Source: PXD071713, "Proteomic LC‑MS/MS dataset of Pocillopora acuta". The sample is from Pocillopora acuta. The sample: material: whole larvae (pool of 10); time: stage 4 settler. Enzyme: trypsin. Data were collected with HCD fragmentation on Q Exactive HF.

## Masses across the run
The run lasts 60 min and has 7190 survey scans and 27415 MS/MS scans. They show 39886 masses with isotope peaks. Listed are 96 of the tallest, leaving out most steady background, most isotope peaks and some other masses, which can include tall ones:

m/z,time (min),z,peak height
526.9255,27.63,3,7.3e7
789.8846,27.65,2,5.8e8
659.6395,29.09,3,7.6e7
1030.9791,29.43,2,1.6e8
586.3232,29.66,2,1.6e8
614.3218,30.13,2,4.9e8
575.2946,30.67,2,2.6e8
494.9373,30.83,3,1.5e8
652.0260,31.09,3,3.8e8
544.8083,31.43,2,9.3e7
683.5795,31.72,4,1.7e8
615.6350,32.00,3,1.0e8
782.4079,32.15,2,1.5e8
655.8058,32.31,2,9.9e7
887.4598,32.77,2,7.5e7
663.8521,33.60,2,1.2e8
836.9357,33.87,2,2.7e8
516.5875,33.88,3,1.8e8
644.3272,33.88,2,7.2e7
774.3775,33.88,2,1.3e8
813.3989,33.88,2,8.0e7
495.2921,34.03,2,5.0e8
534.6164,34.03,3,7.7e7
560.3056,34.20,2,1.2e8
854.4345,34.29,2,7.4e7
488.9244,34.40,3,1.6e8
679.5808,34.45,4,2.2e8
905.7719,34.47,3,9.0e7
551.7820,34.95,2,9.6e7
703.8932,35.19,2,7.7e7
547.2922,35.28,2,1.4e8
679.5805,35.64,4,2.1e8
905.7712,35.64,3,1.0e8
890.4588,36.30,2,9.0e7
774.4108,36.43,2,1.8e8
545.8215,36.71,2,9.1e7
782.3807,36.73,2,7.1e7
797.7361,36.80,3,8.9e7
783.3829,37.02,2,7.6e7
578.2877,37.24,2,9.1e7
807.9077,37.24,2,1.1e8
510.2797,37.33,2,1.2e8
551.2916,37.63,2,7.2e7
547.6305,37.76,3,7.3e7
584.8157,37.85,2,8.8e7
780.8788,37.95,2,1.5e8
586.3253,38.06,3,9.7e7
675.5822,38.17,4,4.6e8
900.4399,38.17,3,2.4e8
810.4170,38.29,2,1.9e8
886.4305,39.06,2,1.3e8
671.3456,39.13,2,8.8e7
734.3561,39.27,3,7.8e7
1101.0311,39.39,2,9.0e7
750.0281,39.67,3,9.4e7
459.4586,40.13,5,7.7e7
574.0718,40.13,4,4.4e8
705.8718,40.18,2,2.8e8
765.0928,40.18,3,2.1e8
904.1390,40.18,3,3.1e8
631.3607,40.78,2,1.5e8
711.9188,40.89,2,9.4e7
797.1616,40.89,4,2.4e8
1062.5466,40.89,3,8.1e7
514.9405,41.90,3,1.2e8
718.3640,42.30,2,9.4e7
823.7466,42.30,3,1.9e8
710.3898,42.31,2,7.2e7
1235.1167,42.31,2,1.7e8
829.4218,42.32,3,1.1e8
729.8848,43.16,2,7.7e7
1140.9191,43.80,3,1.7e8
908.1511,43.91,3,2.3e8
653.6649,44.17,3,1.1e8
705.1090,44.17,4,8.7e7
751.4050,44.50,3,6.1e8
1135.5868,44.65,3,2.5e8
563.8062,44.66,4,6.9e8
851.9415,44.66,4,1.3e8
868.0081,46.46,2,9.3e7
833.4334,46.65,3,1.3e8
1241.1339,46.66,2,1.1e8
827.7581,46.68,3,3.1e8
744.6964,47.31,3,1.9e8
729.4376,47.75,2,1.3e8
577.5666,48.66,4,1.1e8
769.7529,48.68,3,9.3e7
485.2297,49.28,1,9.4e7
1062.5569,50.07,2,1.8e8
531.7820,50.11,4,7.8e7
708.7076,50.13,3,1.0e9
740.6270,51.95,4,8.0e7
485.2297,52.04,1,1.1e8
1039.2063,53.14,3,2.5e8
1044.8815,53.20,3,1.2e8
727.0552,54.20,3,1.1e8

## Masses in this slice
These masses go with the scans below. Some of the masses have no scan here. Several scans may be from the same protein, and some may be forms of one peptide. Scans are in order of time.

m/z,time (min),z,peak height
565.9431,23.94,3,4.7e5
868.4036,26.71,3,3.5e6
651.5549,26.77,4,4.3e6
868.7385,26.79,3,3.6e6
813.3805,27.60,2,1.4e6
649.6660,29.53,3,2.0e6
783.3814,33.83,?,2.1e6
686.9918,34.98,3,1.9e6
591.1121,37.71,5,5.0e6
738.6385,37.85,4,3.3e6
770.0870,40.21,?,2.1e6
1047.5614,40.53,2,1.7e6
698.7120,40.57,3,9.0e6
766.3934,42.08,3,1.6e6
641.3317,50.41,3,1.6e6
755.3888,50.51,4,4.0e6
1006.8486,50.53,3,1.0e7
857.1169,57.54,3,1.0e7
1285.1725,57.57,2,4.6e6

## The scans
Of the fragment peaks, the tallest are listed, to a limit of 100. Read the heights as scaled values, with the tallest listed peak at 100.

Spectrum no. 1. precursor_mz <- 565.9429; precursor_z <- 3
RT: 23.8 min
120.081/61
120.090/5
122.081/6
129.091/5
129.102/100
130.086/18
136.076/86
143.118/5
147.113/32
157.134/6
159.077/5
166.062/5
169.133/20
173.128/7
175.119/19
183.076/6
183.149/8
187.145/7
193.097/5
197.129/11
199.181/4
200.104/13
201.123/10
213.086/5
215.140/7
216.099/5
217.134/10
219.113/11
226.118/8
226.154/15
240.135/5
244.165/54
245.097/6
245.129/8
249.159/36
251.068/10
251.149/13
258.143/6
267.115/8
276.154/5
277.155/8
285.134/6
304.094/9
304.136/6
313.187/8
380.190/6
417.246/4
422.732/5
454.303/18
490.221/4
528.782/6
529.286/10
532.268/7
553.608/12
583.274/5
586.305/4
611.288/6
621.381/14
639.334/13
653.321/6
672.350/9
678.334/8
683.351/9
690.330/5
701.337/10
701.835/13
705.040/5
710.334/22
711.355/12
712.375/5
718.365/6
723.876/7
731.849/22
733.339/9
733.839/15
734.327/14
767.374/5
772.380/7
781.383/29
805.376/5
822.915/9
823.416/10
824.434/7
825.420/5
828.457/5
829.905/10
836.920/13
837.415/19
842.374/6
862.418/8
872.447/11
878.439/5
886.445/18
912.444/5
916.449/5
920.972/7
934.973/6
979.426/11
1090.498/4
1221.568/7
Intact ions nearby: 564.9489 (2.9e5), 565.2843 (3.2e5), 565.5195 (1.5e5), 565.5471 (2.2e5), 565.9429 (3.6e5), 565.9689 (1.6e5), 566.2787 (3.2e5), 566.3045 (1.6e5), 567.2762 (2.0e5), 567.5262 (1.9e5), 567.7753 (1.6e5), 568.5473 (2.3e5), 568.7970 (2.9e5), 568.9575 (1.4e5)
Possible sequences: {"YIAQLQHC[Carbamidomethyl]VGSYEK": "highly likely"}
Protein: Prolyl endopeptidase (pdam_00025183, A0A3M6T7J0, Pocillopora damicornis)
Identified fragments: 129.102 = y1-H2O, 130.086 = y1-NH3, 136.076 = immonium Y, 147.113 = y1, 249.159 = a2, 258.143 = y2-H2O, 276.154 = y2, 277.155 = b2, 313.187 = IAQ internal, 490.221 = y8++, 583.274 = y5, 701.337 = y12-H2O++, 701.835 = b12-H2O++, 710.334 = y12++, 837.415 = b7-NH3, 842.374 = y7, 979.426 = y8

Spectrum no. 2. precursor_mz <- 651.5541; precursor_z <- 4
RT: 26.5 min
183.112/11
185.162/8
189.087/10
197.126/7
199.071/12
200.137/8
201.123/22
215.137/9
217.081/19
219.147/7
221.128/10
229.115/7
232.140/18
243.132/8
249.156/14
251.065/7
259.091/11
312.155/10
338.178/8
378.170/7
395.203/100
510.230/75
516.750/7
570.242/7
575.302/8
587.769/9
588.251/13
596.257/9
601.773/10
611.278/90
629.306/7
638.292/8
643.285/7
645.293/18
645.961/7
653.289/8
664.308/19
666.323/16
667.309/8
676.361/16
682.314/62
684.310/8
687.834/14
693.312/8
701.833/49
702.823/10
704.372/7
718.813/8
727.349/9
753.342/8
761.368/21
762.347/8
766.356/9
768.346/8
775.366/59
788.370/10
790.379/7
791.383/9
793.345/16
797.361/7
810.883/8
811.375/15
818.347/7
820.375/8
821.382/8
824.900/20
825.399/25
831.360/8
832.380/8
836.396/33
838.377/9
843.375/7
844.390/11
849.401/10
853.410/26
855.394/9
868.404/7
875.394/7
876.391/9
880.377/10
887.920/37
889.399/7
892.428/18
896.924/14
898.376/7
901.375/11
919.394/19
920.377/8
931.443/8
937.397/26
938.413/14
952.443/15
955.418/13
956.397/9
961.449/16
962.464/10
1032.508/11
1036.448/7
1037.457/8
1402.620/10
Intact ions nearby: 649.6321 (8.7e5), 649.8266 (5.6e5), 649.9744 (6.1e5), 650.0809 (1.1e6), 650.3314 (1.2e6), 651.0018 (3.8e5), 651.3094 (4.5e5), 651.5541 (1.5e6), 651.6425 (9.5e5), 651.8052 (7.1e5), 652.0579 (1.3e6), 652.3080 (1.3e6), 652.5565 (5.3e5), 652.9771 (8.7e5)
Possible sequences: {"LSEEEIAQHHEVFVGSEATDYGR": "almost certain"}
Protein: Reticulocalbin-3 (PMEA_00022152, A0AAU9VVY2, Pocillopora meandrina)
Identified fragments: 183.112 = b2-H2O, 189.087 = SE-CO internal, 199.071 = SE-H2O internal, 201.123 = b2, 215.137 = EI-CO internal, 217.081 = SE internal, 232.140 = y2, 243.132 = EI internal, 259.091 = EE internal, 312.155 = b3-H2O, 395.203 = y3, 510.230 = y4, 570.242 = b5-H2O, 588.251 = b5, 611.278 = y5, 664.308 = y6-H2O, 682.314 = y6, 693.312 = b12-NH3++, 701.833 = b12++, 766.356 = b13-H2O++, 775.366 = b13++, 793.345 = y7-H2O, 824.900 = b14++, 825.399 = b14++ isotope, 853.410 = b15++, 868.404 = precursor+++, 880.377 = y8-H2O, 887.920 = b16-H2O++, 896.924 = b16++, 937.397 = y9-H2O, 952.443 = b17-H2O++, 955.418 = y9, 961.449 = b17++, 1037.457 = y10-NH3

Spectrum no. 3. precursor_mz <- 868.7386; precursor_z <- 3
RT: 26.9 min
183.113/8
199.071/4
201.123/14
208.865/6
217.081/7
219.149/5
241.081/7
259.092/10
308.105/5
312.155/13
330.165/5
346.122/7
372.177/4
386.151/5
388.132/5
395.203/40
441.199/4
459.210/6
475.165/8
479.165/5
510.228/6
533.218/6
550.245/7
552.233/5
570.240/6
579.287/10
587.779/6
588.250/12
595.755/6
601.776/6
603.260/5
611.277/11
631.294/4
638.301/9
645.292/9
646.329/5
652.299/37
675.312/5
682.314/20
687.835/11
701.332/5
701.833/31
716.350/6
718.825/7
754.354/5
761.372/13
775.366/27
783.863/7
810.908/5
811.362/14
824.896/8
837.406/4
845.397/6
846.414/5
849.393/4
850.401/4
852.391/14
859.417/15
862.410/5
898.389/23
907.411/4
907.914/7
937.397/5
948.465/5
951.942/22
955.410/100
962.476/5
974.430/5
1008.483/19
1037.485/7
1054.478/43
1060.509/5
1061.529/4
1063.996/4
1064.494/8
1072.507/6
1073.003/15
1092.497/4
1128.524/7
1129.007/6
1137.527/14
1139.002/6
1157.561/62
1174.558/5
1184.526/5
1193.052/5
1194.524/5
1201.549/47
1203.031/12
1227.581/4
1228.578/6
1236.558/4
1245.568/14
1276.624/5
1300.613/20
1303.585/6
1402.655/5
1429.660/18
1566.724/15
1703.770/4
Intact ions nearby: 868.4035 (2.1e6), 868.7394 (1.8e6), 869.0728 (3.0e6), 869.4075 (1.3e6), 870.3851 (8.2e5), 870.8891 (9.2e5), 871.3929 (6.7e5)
Possible sequences: {"LSEEEIAQHHEVFVGSEATDYGR with an M+1 precursor": "almost certain"}
Protein: Reticulocalbin-3 (PMEA_00022152, A0AAU9VVY2, Pocillopora meandrina)
Identified fragments: 183.113 = b2-H2O, 199.071 = SE-H2O internal, 201.123 = b2, 217.081 = SE internal, 241.081 = EE-H2O internal, 259.092 = EE internal, 312.155 = b3-H2O, 330.165 = b3, 346.122 = SEE internal, 372.177 = EEI internal, 388.132 = EEE internal, 395.203 = y3, 441.199 = b4-H2O, 459.210 = b4, 475.165 = SEEE internal, 510.228 = y4, 570.240 = b5-H2O, 587.779 = b10++, 588.250 = b5, 611.277 = y5, 652.299 = b11++, 682.314 = y6, 701.332 = b6, 701.833 = b12++, 754.354 = b7-H2O, 775.366 = b13++, 783.863 = y14++, 811.362 = y7, 824.896 = b14++, 852.391 = y15++, 862.410 = precursor-H2O+++, 898.389 = y8, 907.411 = y16-H2O++, 907.914 = y16-NH3++, 937.397 = y9-H2O, 951.942 = y17++, 955.410 = y9, 1008.483 = y18++, 1037.485 = b9, 1054.478 = y10, 1063.996 = y19-H2O++, 1064.494 = y19-NH3++, 1073.003 = y19++, 1128.524 = y20-H2O++, 1129.007 = y20-NH3++, 1137.527 = y20++, 1174.558 = b10, 1184.526 = y11-NH3, 1193.052 = y21-H2O++, 1201.549 = y11, 1236.558 = y22-H2O++, 1245.568 = y22++, 1300.613 = y12, 1303.585 = b11, 1402.655 = b12, 1429.660 = y13, 1566.724 = y14, 1703.770 = y15

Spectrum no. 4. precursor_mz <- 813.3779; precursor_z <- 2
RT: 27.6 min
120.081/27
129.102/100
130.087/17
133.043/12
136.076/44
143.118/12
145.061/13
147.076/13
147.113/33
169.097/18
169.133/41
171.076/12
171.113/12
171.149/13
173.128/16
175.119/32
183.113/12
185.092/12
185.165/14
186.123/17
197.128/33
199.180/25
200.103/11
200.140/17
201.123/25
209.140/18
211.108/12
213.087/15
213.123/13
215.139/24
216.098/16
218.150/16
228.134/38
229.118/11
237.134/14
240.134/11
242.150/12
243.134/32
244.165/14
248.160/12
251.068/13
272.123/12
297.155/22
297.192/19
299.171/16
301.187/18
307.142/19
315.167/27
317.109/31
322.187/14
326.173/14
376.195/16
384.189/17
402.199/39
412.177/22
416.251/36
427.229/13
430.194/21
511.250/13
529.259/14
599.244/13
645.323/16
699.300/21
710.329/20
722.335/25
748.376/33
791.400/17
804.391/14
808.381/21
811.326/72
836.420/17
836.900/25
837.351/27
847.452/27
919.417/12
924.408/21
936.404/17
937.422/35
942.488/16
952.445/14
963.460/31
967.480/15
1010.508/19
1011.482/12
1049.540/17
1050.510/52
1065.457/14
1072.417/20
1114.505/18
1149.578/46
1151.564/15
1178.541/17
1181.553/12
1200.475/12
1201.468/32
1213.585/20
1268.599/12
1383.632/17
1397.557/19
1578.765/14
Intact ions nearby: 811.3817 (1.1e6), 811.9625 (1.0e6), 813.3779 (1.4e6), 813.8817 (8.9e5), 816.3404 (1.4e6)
Possible sequences: {"LEDSGNYVC[Carbamidomethyl]IVSNR": "highly likely"}
Protein: Mucosa-associated lymphoid tissue lymphoma translocation protein 1 (pdam_00010292, A0A3M6TMM7, Pocillopora damicornis)
Identified fragments: 133.043 = immonium C(cam), 136.076 = immonium Y, 175.119 = y1, 215.139 = a2, 243.134 = b2, 376.195 = y3, 748.376 = y6, 847.452 = y7, 1010.508 = y8, 1268.599 = y11, 1383.632 = y12

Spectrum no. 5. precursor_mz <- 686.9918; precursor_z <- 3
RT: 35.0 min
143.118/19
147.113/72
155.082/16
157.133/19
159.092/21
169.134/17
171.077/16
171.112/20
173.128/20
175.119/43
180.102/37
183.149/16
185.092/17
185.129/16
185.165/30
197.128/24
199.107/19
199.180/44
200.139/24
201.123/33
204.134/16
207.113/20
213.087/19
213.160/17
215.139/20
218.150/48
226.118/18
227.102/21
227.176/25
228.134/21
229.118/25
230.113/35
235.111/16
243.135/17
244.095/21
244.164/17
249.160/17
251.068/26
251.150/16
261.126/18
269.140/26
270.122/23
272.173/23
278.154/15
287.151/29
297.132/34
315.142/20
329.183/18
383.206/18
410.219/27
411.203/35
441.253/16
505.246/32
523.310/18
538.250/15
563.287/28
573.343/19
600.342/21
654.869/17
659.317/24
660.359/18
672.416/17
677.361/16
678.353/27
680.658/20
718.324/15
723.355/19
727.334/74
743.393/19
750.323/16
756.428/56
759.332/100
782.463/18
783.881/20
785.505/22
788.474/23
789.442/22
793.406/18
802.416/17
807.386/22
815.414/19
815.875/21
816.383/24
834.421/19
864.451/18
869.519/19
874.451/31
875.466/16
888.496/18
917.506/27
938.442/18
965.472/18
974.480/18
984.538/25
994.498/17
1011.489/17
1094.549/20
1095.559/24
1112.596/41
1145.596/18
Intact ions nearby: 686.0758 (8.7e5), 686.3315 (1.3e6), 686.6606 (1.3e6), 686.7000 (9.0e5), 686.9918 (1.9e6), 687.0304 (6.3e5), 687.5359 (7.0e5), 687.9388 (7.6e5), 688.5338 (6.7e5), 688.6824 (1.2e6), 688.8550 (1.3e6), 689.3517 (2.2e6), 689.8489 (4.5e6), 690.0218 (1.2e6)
Possible sequences: {"QWILPETDHMMALEESK with an M+1 precursor": "almost certain"}
Protein: Reticulocalbin-3 (PMEA_00022152, A0AAU9VVY2, Pocillopora meandrina)
Identified fragments: 147.113 = y1, 159.092 = immonium W, 287.151 = a2, 297.132 = b2-H2O, 315.142 = b2, 410.219 = b3-H2O, 411.203 = b3-NH3, 523.310 = b4-H2O, 538.250 = y9++, 659.317 = y6-NH3, 680.658 = precursor-H2O+++, 718.324 = b12-H2O++, 727.334 = b12++, 750.323 = y13-H2O++, 759.332 = y13++, 783.881 = b13++, 807.386 = y7, 815.875 = y14++, 816.383 = y14++ isotope, 938.442 = y8, 965.472 = y16++

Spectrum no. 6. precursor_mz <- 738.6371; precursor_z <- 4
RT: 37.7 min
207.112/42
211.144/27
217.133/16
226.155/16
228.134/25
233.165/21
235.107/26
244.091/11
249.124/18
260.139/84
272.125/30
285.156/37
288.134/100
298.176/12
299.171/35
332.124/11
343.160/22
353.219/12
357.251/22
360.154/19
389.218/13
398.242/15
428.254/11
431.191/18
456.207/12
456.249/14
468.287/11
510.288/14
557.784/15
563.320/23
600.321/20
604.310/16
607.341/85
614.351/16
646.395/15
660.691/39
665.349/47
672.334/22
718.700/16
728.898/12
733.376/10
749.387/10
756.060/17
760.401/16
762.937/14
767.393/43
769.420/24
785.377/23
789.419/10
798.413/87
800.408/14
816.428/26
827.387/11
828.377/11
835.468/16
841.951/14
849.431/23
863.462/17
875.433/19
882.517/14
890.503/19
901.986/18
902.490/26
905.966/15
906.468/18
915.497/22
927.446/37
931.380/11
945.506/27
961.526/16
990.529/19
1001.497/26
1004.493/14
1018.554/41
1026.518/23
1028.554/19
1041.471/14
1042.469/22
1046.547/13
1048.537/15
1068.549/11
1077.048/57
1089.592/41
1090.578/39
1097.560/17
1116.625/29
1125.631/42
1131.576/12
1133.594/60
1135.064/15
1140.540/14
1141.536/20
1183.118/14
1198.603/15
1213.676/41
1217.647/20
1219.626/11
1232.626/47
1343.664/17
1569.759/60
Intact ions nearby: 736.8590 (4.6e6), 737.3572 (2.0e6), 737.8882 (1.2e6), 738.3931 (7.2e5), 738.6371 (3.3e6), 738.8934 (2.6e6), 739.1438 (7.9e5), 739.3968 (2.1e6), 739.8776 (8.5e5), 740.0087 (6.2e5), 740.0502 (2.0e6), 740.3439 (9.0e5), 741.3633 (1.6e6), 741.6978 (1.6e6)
Possible sequences: {"TWINAVLGGEVLKPEPDQKDFHESLK with an M+1 precursor": "more likely than not", "TWIN[Deamidated]AVLGGEVLKPEPDQKDFHESLK": "less likely"}
Protein: Transgelin (PMEA_00009078, A0AAU9WPK0, Pocillopora meandrina)
Identified fragments for the leading candidate: 228.134 = LGG internal, 244.091 = GGE internal, 260.139 = a2, 285.156 = NAV internal, 288.134 = b2, 299.171 = INA internal, 343.160 = GGEV internal, 398.242 = INAV internal, 557.784 = y9-NH3++, 604.310 = y15+++, 672.334 = y11++, 756.060 = y20+++, 760.401 = y6, 785.377 = y13++, 849.431 = y14++, 875.433 = y7, 901.986 = b17-NH3++, 902.490 = b17-NH3++ isotope, 905.966 = y15++, 906.468 = y15++ isotope, 1048.537 = y18++, 1068.549 = y19-NH3++, 1077.048 = y19++, 1131.576 = y9, 1133.594 = y20++, 1183.118 = y21++, 1343.664 = y11, 1569.759 = y13

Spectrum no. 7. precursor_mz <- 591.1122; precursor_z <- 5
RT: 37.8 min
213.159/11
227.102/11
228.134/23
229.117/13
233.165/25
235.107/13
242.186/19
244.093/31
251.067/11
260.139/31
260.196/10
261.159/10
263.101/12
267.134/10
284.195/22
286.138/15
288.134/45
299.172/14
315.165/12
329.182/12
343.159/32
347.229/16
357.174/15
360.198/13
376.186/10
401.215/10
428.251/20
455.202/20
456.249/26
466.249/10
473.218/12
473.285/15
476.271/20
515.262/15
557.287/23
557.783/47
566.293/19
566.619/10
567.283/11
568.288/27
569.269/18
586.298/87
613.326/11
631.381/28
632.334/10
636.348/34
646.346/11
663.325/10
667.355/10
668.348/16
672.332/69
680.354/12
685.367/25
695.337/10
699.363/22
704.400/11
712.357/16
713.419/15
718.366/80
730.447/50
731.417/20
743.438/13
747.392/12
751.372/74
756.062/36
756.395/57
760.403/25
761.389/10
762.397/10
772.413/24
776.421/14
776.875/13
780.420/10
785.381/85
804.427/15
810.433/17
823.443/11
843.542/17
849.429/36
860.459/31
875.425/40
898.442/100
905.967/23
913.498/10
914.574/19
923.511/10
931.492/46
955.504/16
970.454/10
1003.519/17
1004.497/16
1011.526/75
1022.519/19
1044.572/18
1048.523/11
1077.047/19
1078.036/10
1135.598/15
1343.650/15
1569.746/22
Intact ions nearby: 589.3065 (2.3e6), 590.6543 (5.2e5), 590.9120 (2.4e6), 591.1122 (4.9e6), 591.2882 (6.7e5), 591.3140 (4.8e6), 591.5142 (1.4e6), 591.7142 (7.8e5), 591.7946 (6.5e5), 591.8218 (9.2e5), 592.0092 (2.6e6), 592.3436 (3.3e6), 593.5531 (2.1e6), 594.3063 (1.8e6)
Possible sequences: {"TWINAVLGGEVLKPEPDQKDFHESLK with an M+1 precursor": "almost certain"}
Protein: Transgelin (PMEA_00009078, A0AAU9WPK0, Pocillopora meandrina)
Identified fragments: 213.159 = VL internal, 227.102 = PE internal, 228.134 = IN internal, 229.117 = EV internal, 235.107 = DF-CO internal, 242.186 = y2-H2O, 244.093 = DQ internal, 260.139 = a2, 260.196 = y2, 263.101 = DF internal, 284.195 = AVL internal, 286.138 = GEV internal, 288.134 = b2, 299.172 = INA internal, 343.159 = GGEV internal, 347.229 = y3, 357.174 = LGGE internal, 401.215 = b3, 476.271 = y4, 515.262 = b4, 557.287 = y9-H2O++, 557.783 = y9-NH3++, 566.293 = y9++, 566.619 = y14+++, 568.288 = b5-H2O, 569.269 = b5-NH3, 586.298 = b5, 613.326 = y5, 663.325 = y11-H2O++, 667.355 = b6-H2O, 672.332 = y11++, 680.354 = y17+++, 685.367 = b6, 695.337 = PEPDQK internal, 699.363 = y18+++, 718.366 = y19+++, 756.062 = y20+++, 756.395 = y20+++ isotope, 760.403 = y6, 785.381 = y13++, 849.429 = y14++, 875.425 = y7, 905.967 = y15++, 955.504 = y16++, 1003.519 = y8, 1077.047 = y19++, 1343.650 = y11, 1569.746 = y13

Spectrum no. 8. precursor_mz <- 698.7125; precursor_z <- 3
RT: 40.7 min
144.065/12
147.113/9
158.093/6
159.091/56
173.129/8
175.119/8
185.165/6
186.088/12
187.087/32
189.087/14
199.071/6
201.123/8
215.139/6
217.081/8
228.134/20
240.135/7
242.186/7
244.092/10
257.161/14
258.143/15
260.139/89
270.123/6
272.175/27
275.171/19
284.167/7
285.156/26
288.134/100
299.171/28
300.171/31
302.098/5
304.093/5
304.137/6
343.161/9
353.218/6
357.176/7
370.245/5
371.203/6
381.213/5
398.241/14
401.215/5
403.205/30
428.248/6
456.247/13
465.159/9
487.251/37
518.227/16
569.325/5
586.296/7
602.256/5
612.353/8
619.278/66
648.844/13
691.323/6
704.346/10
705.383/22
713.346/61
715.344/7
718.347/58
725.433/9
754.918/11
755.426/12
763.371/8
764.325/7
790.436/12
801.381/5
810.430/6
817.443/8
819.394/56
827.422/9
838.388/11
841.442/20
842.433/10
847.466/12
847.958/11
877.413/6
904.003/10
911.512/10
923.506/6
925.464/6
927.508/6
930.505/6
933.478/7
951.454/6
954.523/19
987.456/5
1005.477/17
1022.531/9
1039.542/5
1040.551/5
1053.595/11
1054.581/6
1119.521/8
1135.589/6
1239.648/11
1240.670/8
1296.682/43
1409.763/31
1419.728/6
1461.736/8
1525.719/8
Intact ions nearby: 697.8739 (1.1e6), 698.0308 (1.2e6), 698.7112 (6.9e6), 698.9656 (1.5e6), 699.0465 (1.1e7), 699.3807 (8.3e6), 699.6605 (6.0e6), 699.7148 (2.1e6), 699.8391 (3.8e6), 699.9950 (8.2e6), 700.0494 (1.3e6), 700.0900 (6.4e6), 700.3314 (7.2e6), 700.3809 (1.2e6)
Possible sequences: {"TWINAVLGGEVLKPEPDQK": "almost certain"}
Protein: Transgelin (PMEA_00009078, A0AAU9WPK0, Pocillopora meandrina)
Identified fragments: 147.113 = y1, 158.093 = NA-CO internal, 159.091 = immonium W, 186.088 = NA internal, 187.087 = y3-NH3++, 228.134 = IN internal, 242.186 = LK internal, 244.092 = DQ internal, 257.161 = y2-H2O, 258.143 = y2-NH3, 260.139 = a2, 270.123 = b2-H2O, 272.175 = WI-CO internal, 275.171 = y2, 285.156 = NAV internal, 288.134 = b2, 299.171 = INA internal, 300.171 = WI internal, 343.161 = GGEV internal, 357.176 = y6++, 398.241 = INAV internal, 401.215 = b3, 487.251 = y4, 586.296 = b5, 648.844 = y12++, 705.383 = y13++, 713.346 = y6, 754.918 = y14++, 755.426 = y14++ isotope, 790.436 = y15++, 841.442 = y7, 847.466 = y16++, 904.003 = y17++, 954.523 = y8, 1053.595 = y9, 1239.648 = y11, 1296.682 = y12, 1409.763 = y13

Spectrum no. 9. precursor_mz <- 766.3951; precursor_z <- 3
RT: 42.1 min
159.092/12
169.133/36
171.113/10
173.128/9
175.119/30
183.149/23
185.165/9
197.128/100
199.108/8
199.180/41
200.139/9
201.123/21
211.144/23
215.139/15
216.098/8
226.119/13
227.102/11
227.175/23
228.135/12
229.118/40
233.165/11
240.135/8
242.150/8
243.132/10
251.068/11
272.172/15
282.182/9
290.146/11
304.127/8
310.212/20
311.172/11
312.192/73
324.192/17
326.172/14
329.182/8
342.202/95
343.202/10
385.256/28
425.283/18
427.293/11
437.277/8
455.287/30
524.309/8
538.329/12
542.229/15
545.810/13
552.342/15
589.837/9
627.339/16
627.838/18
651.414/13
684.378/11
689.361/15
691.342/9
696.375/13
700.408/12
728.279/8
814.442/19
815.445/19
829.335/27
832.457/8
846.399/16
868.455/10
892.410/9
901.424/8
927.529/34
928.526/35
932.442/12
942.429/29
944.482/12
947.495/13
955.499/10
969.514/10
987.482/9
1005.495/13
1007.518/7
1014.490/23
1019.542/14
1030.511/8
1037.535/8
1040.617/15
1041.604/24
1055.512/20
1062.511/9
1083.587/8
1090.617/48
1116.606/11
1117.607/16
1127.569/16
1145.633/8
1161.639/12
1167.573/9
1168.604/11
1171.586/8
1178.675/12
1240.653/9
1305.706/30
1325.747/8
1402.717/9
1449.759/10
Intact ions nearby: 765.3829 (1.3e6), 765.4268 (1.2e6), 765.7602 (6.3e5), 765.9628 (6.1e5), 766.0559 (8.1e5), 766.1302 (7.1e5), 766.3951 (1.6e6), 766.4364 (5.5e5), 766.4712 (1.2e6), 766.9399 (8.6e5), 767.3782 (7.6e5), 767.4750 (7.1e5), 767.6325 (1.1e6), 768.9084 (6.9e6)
Possible sequences: {"IPESGAQYPALLLLTADHDDR with an M+2 precursor": "almost certain"}
Protein: Prolyl endopeptidase (pdam_00025183, A0A3M6T7J0, Pocillopora damicornis)
Identified fragments: 175.119 = y1, 183.149 = a2, 211.144 = b2, 290.146 = y2, 312.192 = a3, 542.229 = y4, 829.335 = y7, 846.399 = b8, 942.429 = y8, 1014.490 = b10, 1055.512 = y9, 1127.569 = b11, 1168.604 = y10, 1240.653 = b12, 1449.759 = y13

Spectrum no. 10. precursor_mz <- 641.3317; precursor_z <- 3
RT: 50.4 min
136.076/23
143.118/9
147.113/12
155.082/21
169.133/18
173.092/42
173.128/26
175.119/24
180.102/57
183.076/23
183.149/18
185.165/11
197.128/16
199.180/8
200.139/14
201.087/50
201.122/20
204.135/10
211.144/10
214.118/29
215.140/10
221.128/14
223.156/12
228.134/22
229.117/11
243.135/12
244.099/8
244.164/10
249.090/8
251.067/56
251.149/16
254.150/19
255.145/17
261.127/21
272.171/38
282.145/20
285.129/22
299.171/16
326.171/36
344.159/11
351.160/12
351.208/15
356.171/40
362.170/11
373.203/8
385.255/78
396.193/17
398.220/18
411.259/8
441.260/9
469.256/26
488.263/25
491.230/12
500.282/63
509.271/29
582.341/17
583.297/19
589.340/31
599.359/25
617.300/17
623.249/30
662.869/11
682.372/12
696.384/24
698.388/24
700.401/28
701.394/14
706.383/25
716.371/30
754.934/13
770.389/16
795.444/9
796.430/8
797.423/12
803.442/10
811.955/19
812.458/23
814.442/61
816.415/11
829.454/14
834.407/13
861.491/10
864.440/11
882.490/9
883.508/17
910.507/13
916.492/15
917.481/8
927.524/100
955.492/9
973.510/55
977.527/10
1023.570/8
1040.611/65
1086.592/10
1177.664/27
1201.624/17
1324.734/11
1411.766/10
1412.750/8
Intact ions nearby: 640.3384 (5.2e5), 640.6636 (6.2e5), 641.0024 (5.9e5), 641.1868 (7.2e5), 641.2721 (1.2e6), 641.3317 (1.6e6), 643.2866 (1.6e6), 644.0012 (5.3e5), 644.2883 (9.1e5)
Possible sequences: {"LM[Oxidation]TFPLDIGSIVEHFGK with an M+2 precursor": "highly likely"}
Protein: Prolyl endopeptidase (pdam_00025183, A0A3M6T7J0, Pocillopora damicornis)
Identified fragments: 147.113 = y1, 197.128 = b2-CH4SO, 204.135 = y2, 261.127 = b2, 344.159 = b3-H2O, 351.208 = y3, 362.170 = b3, 488.263 = y4, 491.230 = b4-H2O, 617.300 = y5, 706.383 = y13++, 716.371 = y6, 829.454 = y7, 834.407 = b7, 916.492 = y8, 955.492 = y9-H2O, 973.510 = y9, 1086.592 = y10, 1201.624 = y11, 1411.766 = y13

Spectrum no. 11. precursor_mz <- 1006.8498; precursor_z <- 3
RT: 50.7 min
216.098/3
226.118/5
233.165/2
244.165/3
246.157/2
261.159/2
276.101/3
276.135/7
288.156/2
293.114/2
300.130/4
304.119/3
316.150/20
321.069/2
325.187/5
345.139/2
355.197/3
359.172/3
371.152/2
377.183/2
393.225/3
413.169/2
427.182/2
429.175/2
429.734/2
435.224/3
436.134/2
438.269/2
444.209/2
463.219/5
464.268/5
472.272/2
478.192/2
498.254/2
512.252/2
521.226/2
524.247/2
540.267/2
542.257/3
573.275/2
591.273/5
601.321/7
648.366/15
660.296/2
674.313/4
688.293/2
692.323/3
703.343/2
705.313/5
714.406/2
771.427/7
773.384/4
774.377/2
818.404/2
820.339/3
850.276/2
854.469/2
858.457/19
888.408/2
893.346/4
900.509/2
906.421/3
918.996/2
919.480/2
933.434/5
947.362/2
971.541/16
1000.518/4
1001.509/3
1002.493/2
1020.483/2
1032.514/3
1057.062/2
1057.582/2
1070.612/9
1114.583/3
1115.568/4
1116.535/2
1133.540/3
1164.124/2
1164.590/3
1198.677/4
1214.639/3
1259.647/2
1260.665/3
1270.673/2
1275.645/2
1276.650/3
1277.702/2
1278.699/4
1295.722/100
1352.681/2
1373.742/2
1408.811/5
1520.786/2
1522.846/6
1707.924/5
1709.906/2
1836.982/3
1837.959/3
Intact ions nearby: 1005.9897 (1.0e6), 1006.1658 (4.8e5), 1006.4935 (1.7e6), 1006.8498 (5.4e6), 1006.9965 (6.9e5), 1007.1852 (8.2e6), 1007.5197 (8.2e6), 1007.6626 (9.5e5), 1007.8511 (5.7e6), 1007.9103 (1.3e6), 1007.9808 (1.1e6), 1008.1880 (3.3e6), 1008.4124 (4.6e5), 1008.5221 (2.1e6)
Possible sequences: {"SDIFQTVDLYEGQNIPQVISGLHAFAR": "almost certain"}
Protein: Transgelin (PMEA_00009078, A0AAU9WPK0, Pocillopora meandrina)
Identified fragments: 226.118 = PQ internal, 233.165 = IF-CO internal, 246.157 = y2, 261.159 = IF internal, 276.135 = FQ internal, 288.156 = a3, 293.114 = YE internal, 300.130 = GQN internal, 316.150 = b3, 325.187 = NIP internal, 359.172 = FQT-H2O internal, 377.183 = FQT internal, 393.225 = y3, 429.175 = EGQN internal, 429.734 = y8++, 435.224 = a4, 438.269 = IPQV internal, 444.209 = QTVD internal, 463.219 = b4, 464.268 = y4, 478.192 = YEGQ internal, 521.226 = DLYE internal, 573.275 = b5-H2O, 591.273 = b5, 601.321 = y5, 648.366 = y12++, 674.313 = b6-H2O, 692.323 = b6, 714.406 = y6, 771.427 = y7, 773.384 = b7-H2O, 774.377 = b7-NH3, 854.469 = y16++, 858.457 = y8, 888.408 = b8-H2O, 906.421 = b8, 918.996 = y17++, 971.541 = y9, 1000.518 = y18++, 1001.509 = b9-H2O, 1002.493 = b9-NH3, 1057.062 = y19++, 1070.612 = y10, 1114.583 = y20++, 1164.124 = y21++, 1198.677 = y11, 1214.639 = y22++, 1277.702 = y12-H2O, 1278.699 = y12-NH3, 1295.722 = y12, 1408.811 = y13, 1522.846 = y14, 1707.924 = y16, 1836.982 = y17

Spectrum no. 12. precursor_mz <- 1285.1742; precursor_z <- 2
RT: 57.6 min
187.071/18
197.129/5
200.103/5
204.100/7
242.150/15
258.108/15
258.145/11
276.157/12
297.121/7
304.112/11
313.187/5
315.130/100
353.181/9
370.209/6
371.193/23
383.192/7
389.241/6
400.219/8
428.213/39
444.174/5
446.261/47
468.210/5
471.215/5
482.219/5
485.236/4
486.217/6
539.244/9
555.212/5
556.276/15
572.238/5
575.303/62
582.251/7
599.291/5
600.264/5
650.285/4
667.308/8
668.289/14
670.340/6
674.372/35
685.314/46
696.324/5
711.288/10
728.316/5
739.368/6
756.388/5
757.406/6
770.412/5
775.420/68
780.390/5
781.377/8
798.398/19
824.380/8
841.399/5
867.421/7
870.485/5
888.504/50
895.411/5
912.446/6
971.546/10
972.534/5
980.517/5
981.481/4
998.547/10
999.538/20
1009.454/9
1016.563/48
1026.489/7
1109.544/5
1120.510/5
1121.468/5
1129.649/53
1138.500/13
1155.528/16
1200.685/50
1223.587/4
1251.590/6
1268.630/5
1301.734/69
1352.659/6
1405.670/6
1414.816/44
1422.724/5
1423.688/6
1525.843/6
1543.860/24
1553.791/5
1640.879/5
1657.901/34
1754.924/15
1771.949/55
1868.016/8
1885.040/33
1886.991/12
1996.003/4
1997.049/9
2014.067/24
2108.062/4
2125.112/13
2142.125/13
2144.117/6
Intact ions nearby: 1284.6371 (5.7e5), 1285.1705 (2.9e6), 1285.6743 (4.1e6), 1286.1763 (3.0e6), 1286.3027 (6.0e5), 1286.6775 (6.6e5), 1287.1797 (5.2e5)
Possible sequences: {"DAQIQELNNELTALQLTVEGLEK": "almost certain"}
Protein: Microtubule-associated protein RP/EB family member 1 (pdam_00003711, A0A3M6UF68, Pocillopora damicornis)
Identified fragments: 187.071 = b2, 200.103 = AQ internal, 242.150 = QI internal, 258.108 = QE internal, 258.145 = y2-H2O, 276.157 = y2, 297.121 = b3-H2O, 313.187 = AQI internal, 315.130 = b3, 353.181 = IQE-H2O internal, 370.209 = QIQ internal, 371.193 = IQE internal, 389.241 = y3, 400.219 = a4, 428.213 = b4, 446.261 = y4, 485.236 = QELN internal, 539.244 = b5-NH3, 556.276 = b5, 575.303 = y5, 667.308 = b6-H2O, 668.289 = b6-NH3, 674.372 = y6, 685.314 = b6, 757.406 = y7-H2O, 775.420 = y7, 780.390 = b7-H2O, 781.377 = b7-NH3, 798.398 = b7, 870.485 = y8-H2O, 888.504 = y8, 895.411 = b8-NH3, 912.446 = b8, 998.547 = y9-H2O, 999.538 = y9-NH3, 1009.454 = b9-NH3, 1016.563 = y9, 1026.489 = b9, 1129.649 = y10, 1138.500 = b10-NH3, 1155.528 = b10, 1200.685 = y11, 1251.590 = b11-NH3, 1301.734 = y12, 1414.816 = y13, 1525.843 = y14-H2O, 1543.860 = y14, 1553.791 = b14, 1640.879 = y15-NH3, 1657.901 = y15, 1754.924 = y16-NH3, 1771.949 = y16, 1868.016 = y17-NH3, 1885.040 = y17, 1997.049 = y18-NH3, 2014.067 = y18, 2125.112 = y19-NH3, 2142.125 = y19

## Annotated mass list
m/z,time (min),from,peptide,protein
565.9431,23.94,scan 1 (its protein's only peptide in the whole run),YIAQLQHC[Carbamidomethyl]VGSYEK,Prolyl endopeptidase (A0A3M6T7J0) (rests on one peptide)
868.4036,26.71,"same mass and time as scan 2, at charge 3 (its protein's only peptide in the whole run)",LSEEEIAQHHEVFVGSEATDYGR,Reticulocalbin-3 (A0AAU9VVY2) (rests on one peptide)
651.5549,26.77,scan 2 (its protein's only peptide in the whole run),LSEEEIAQHHEVFVGSEATDYGR,Reticulocalbin-3 (A0AAU9VVY2) (rests on one peptide)
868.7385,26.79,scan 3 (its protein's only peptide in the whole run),LSEEEIAQHHEVFVGSEATDYGR with an M+1 precursor,Reticulocalbin-3 (A0AAU9VVY2) (rests on one peptide)
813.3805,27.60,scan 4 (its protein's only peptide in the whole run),LEDSGNYVC[Carbamidomethyl]IVSNR,Mucosa-associated lymphoid tissue lymphoma translocation protein 1 (A0A3M6TMM7) (rests on one peptide)
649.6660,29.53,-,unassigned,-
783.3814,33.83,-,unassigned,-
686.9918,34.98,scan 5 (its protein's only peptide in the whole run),QWILPETDHMMALEESK with an M+1 precursor,Reticulocalbin-3 (A0AAU9VVY2) (rests on one peptide)
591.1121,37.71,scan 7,TWINAVLGGEVLKPEPDQKDFHESLK with an M+1 precursor,Transgelin (A0AAU9WPK0)
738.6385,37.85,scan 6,TWINAVLGGEVLKPEPDQKDFHESLK with an M+1 precursor (uncertain),Transgelin (A0AAU9WPK0)
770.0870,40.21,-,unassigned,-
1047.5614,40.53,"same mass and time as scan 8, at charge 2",TWINAVLGGEVLKPEPDQK,Transgelin (A0AAU9WPK0)
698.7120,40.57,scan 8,TWINAVLGGEVLKPEPDQK,Transgelin (A0AAU9WPK0)
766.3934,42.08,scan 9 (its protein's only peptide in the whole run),IPESGAQYPALLLLTADHDDR with an M+2 precursor,Prolyl endopeptidase (A0A3M6T7J0) (rests on one peptide)
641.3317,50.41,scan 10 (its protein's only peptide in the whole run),LM[Oxidation]TFPLDIGSIVEHFGK with an M+2 precursor,Prolyl endopeptidase (A0A3M6T7J0) (rests on one peptide)
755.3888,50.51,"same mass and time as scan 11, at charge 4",SDIFQTVDLYEGQNIPQVISGLHAFAR,Transgelin (A0AAU9WPK0)
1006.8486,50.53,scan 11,SDIFQTVDLYEGQNIPQVISGLHAFAR,Transgelin (A0AAU9WPK0)
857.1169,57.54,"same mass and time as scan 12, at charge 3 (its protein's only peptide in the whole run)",DAQIQELNNELTALQLTVEGLEK,Microtubule-associated protein RP/EB family member 1 (A0A3M6UF68) (rests on one peptide)
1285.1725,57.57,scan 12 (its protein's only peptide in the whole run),DAQIQELNNELTALQLTVEGLEK,Microtubule-associated protein RP/EB family member 1 (A0A3M6UF68) (rests on one peptide)

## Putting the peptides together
- Scans 1, 9 and 10: 3 peptides of Prolyl endopeptidase (pdam_00025183, A0A3M6T7J0, Pocillopora damicornis). These scans cover residues 301-317, 513-533 and 542-555 of its 601 residues.
- Scans 2, 3 and 5: 2 peptides of Reticulocalbin-3 (PMEA_00022152, A0AAU9VVY2, Pocillopora meandrina). These scans cover residues 259-275 and 289-311 of its 319 residues.
- Scans 6, 7, 8 and 11: 3 peptides of Transgelin (PMEA_00009078, A0AAU9WPK0, Pocillopora meandrina). These scans cover residues 44-69 and 115-141 of its 207 residues.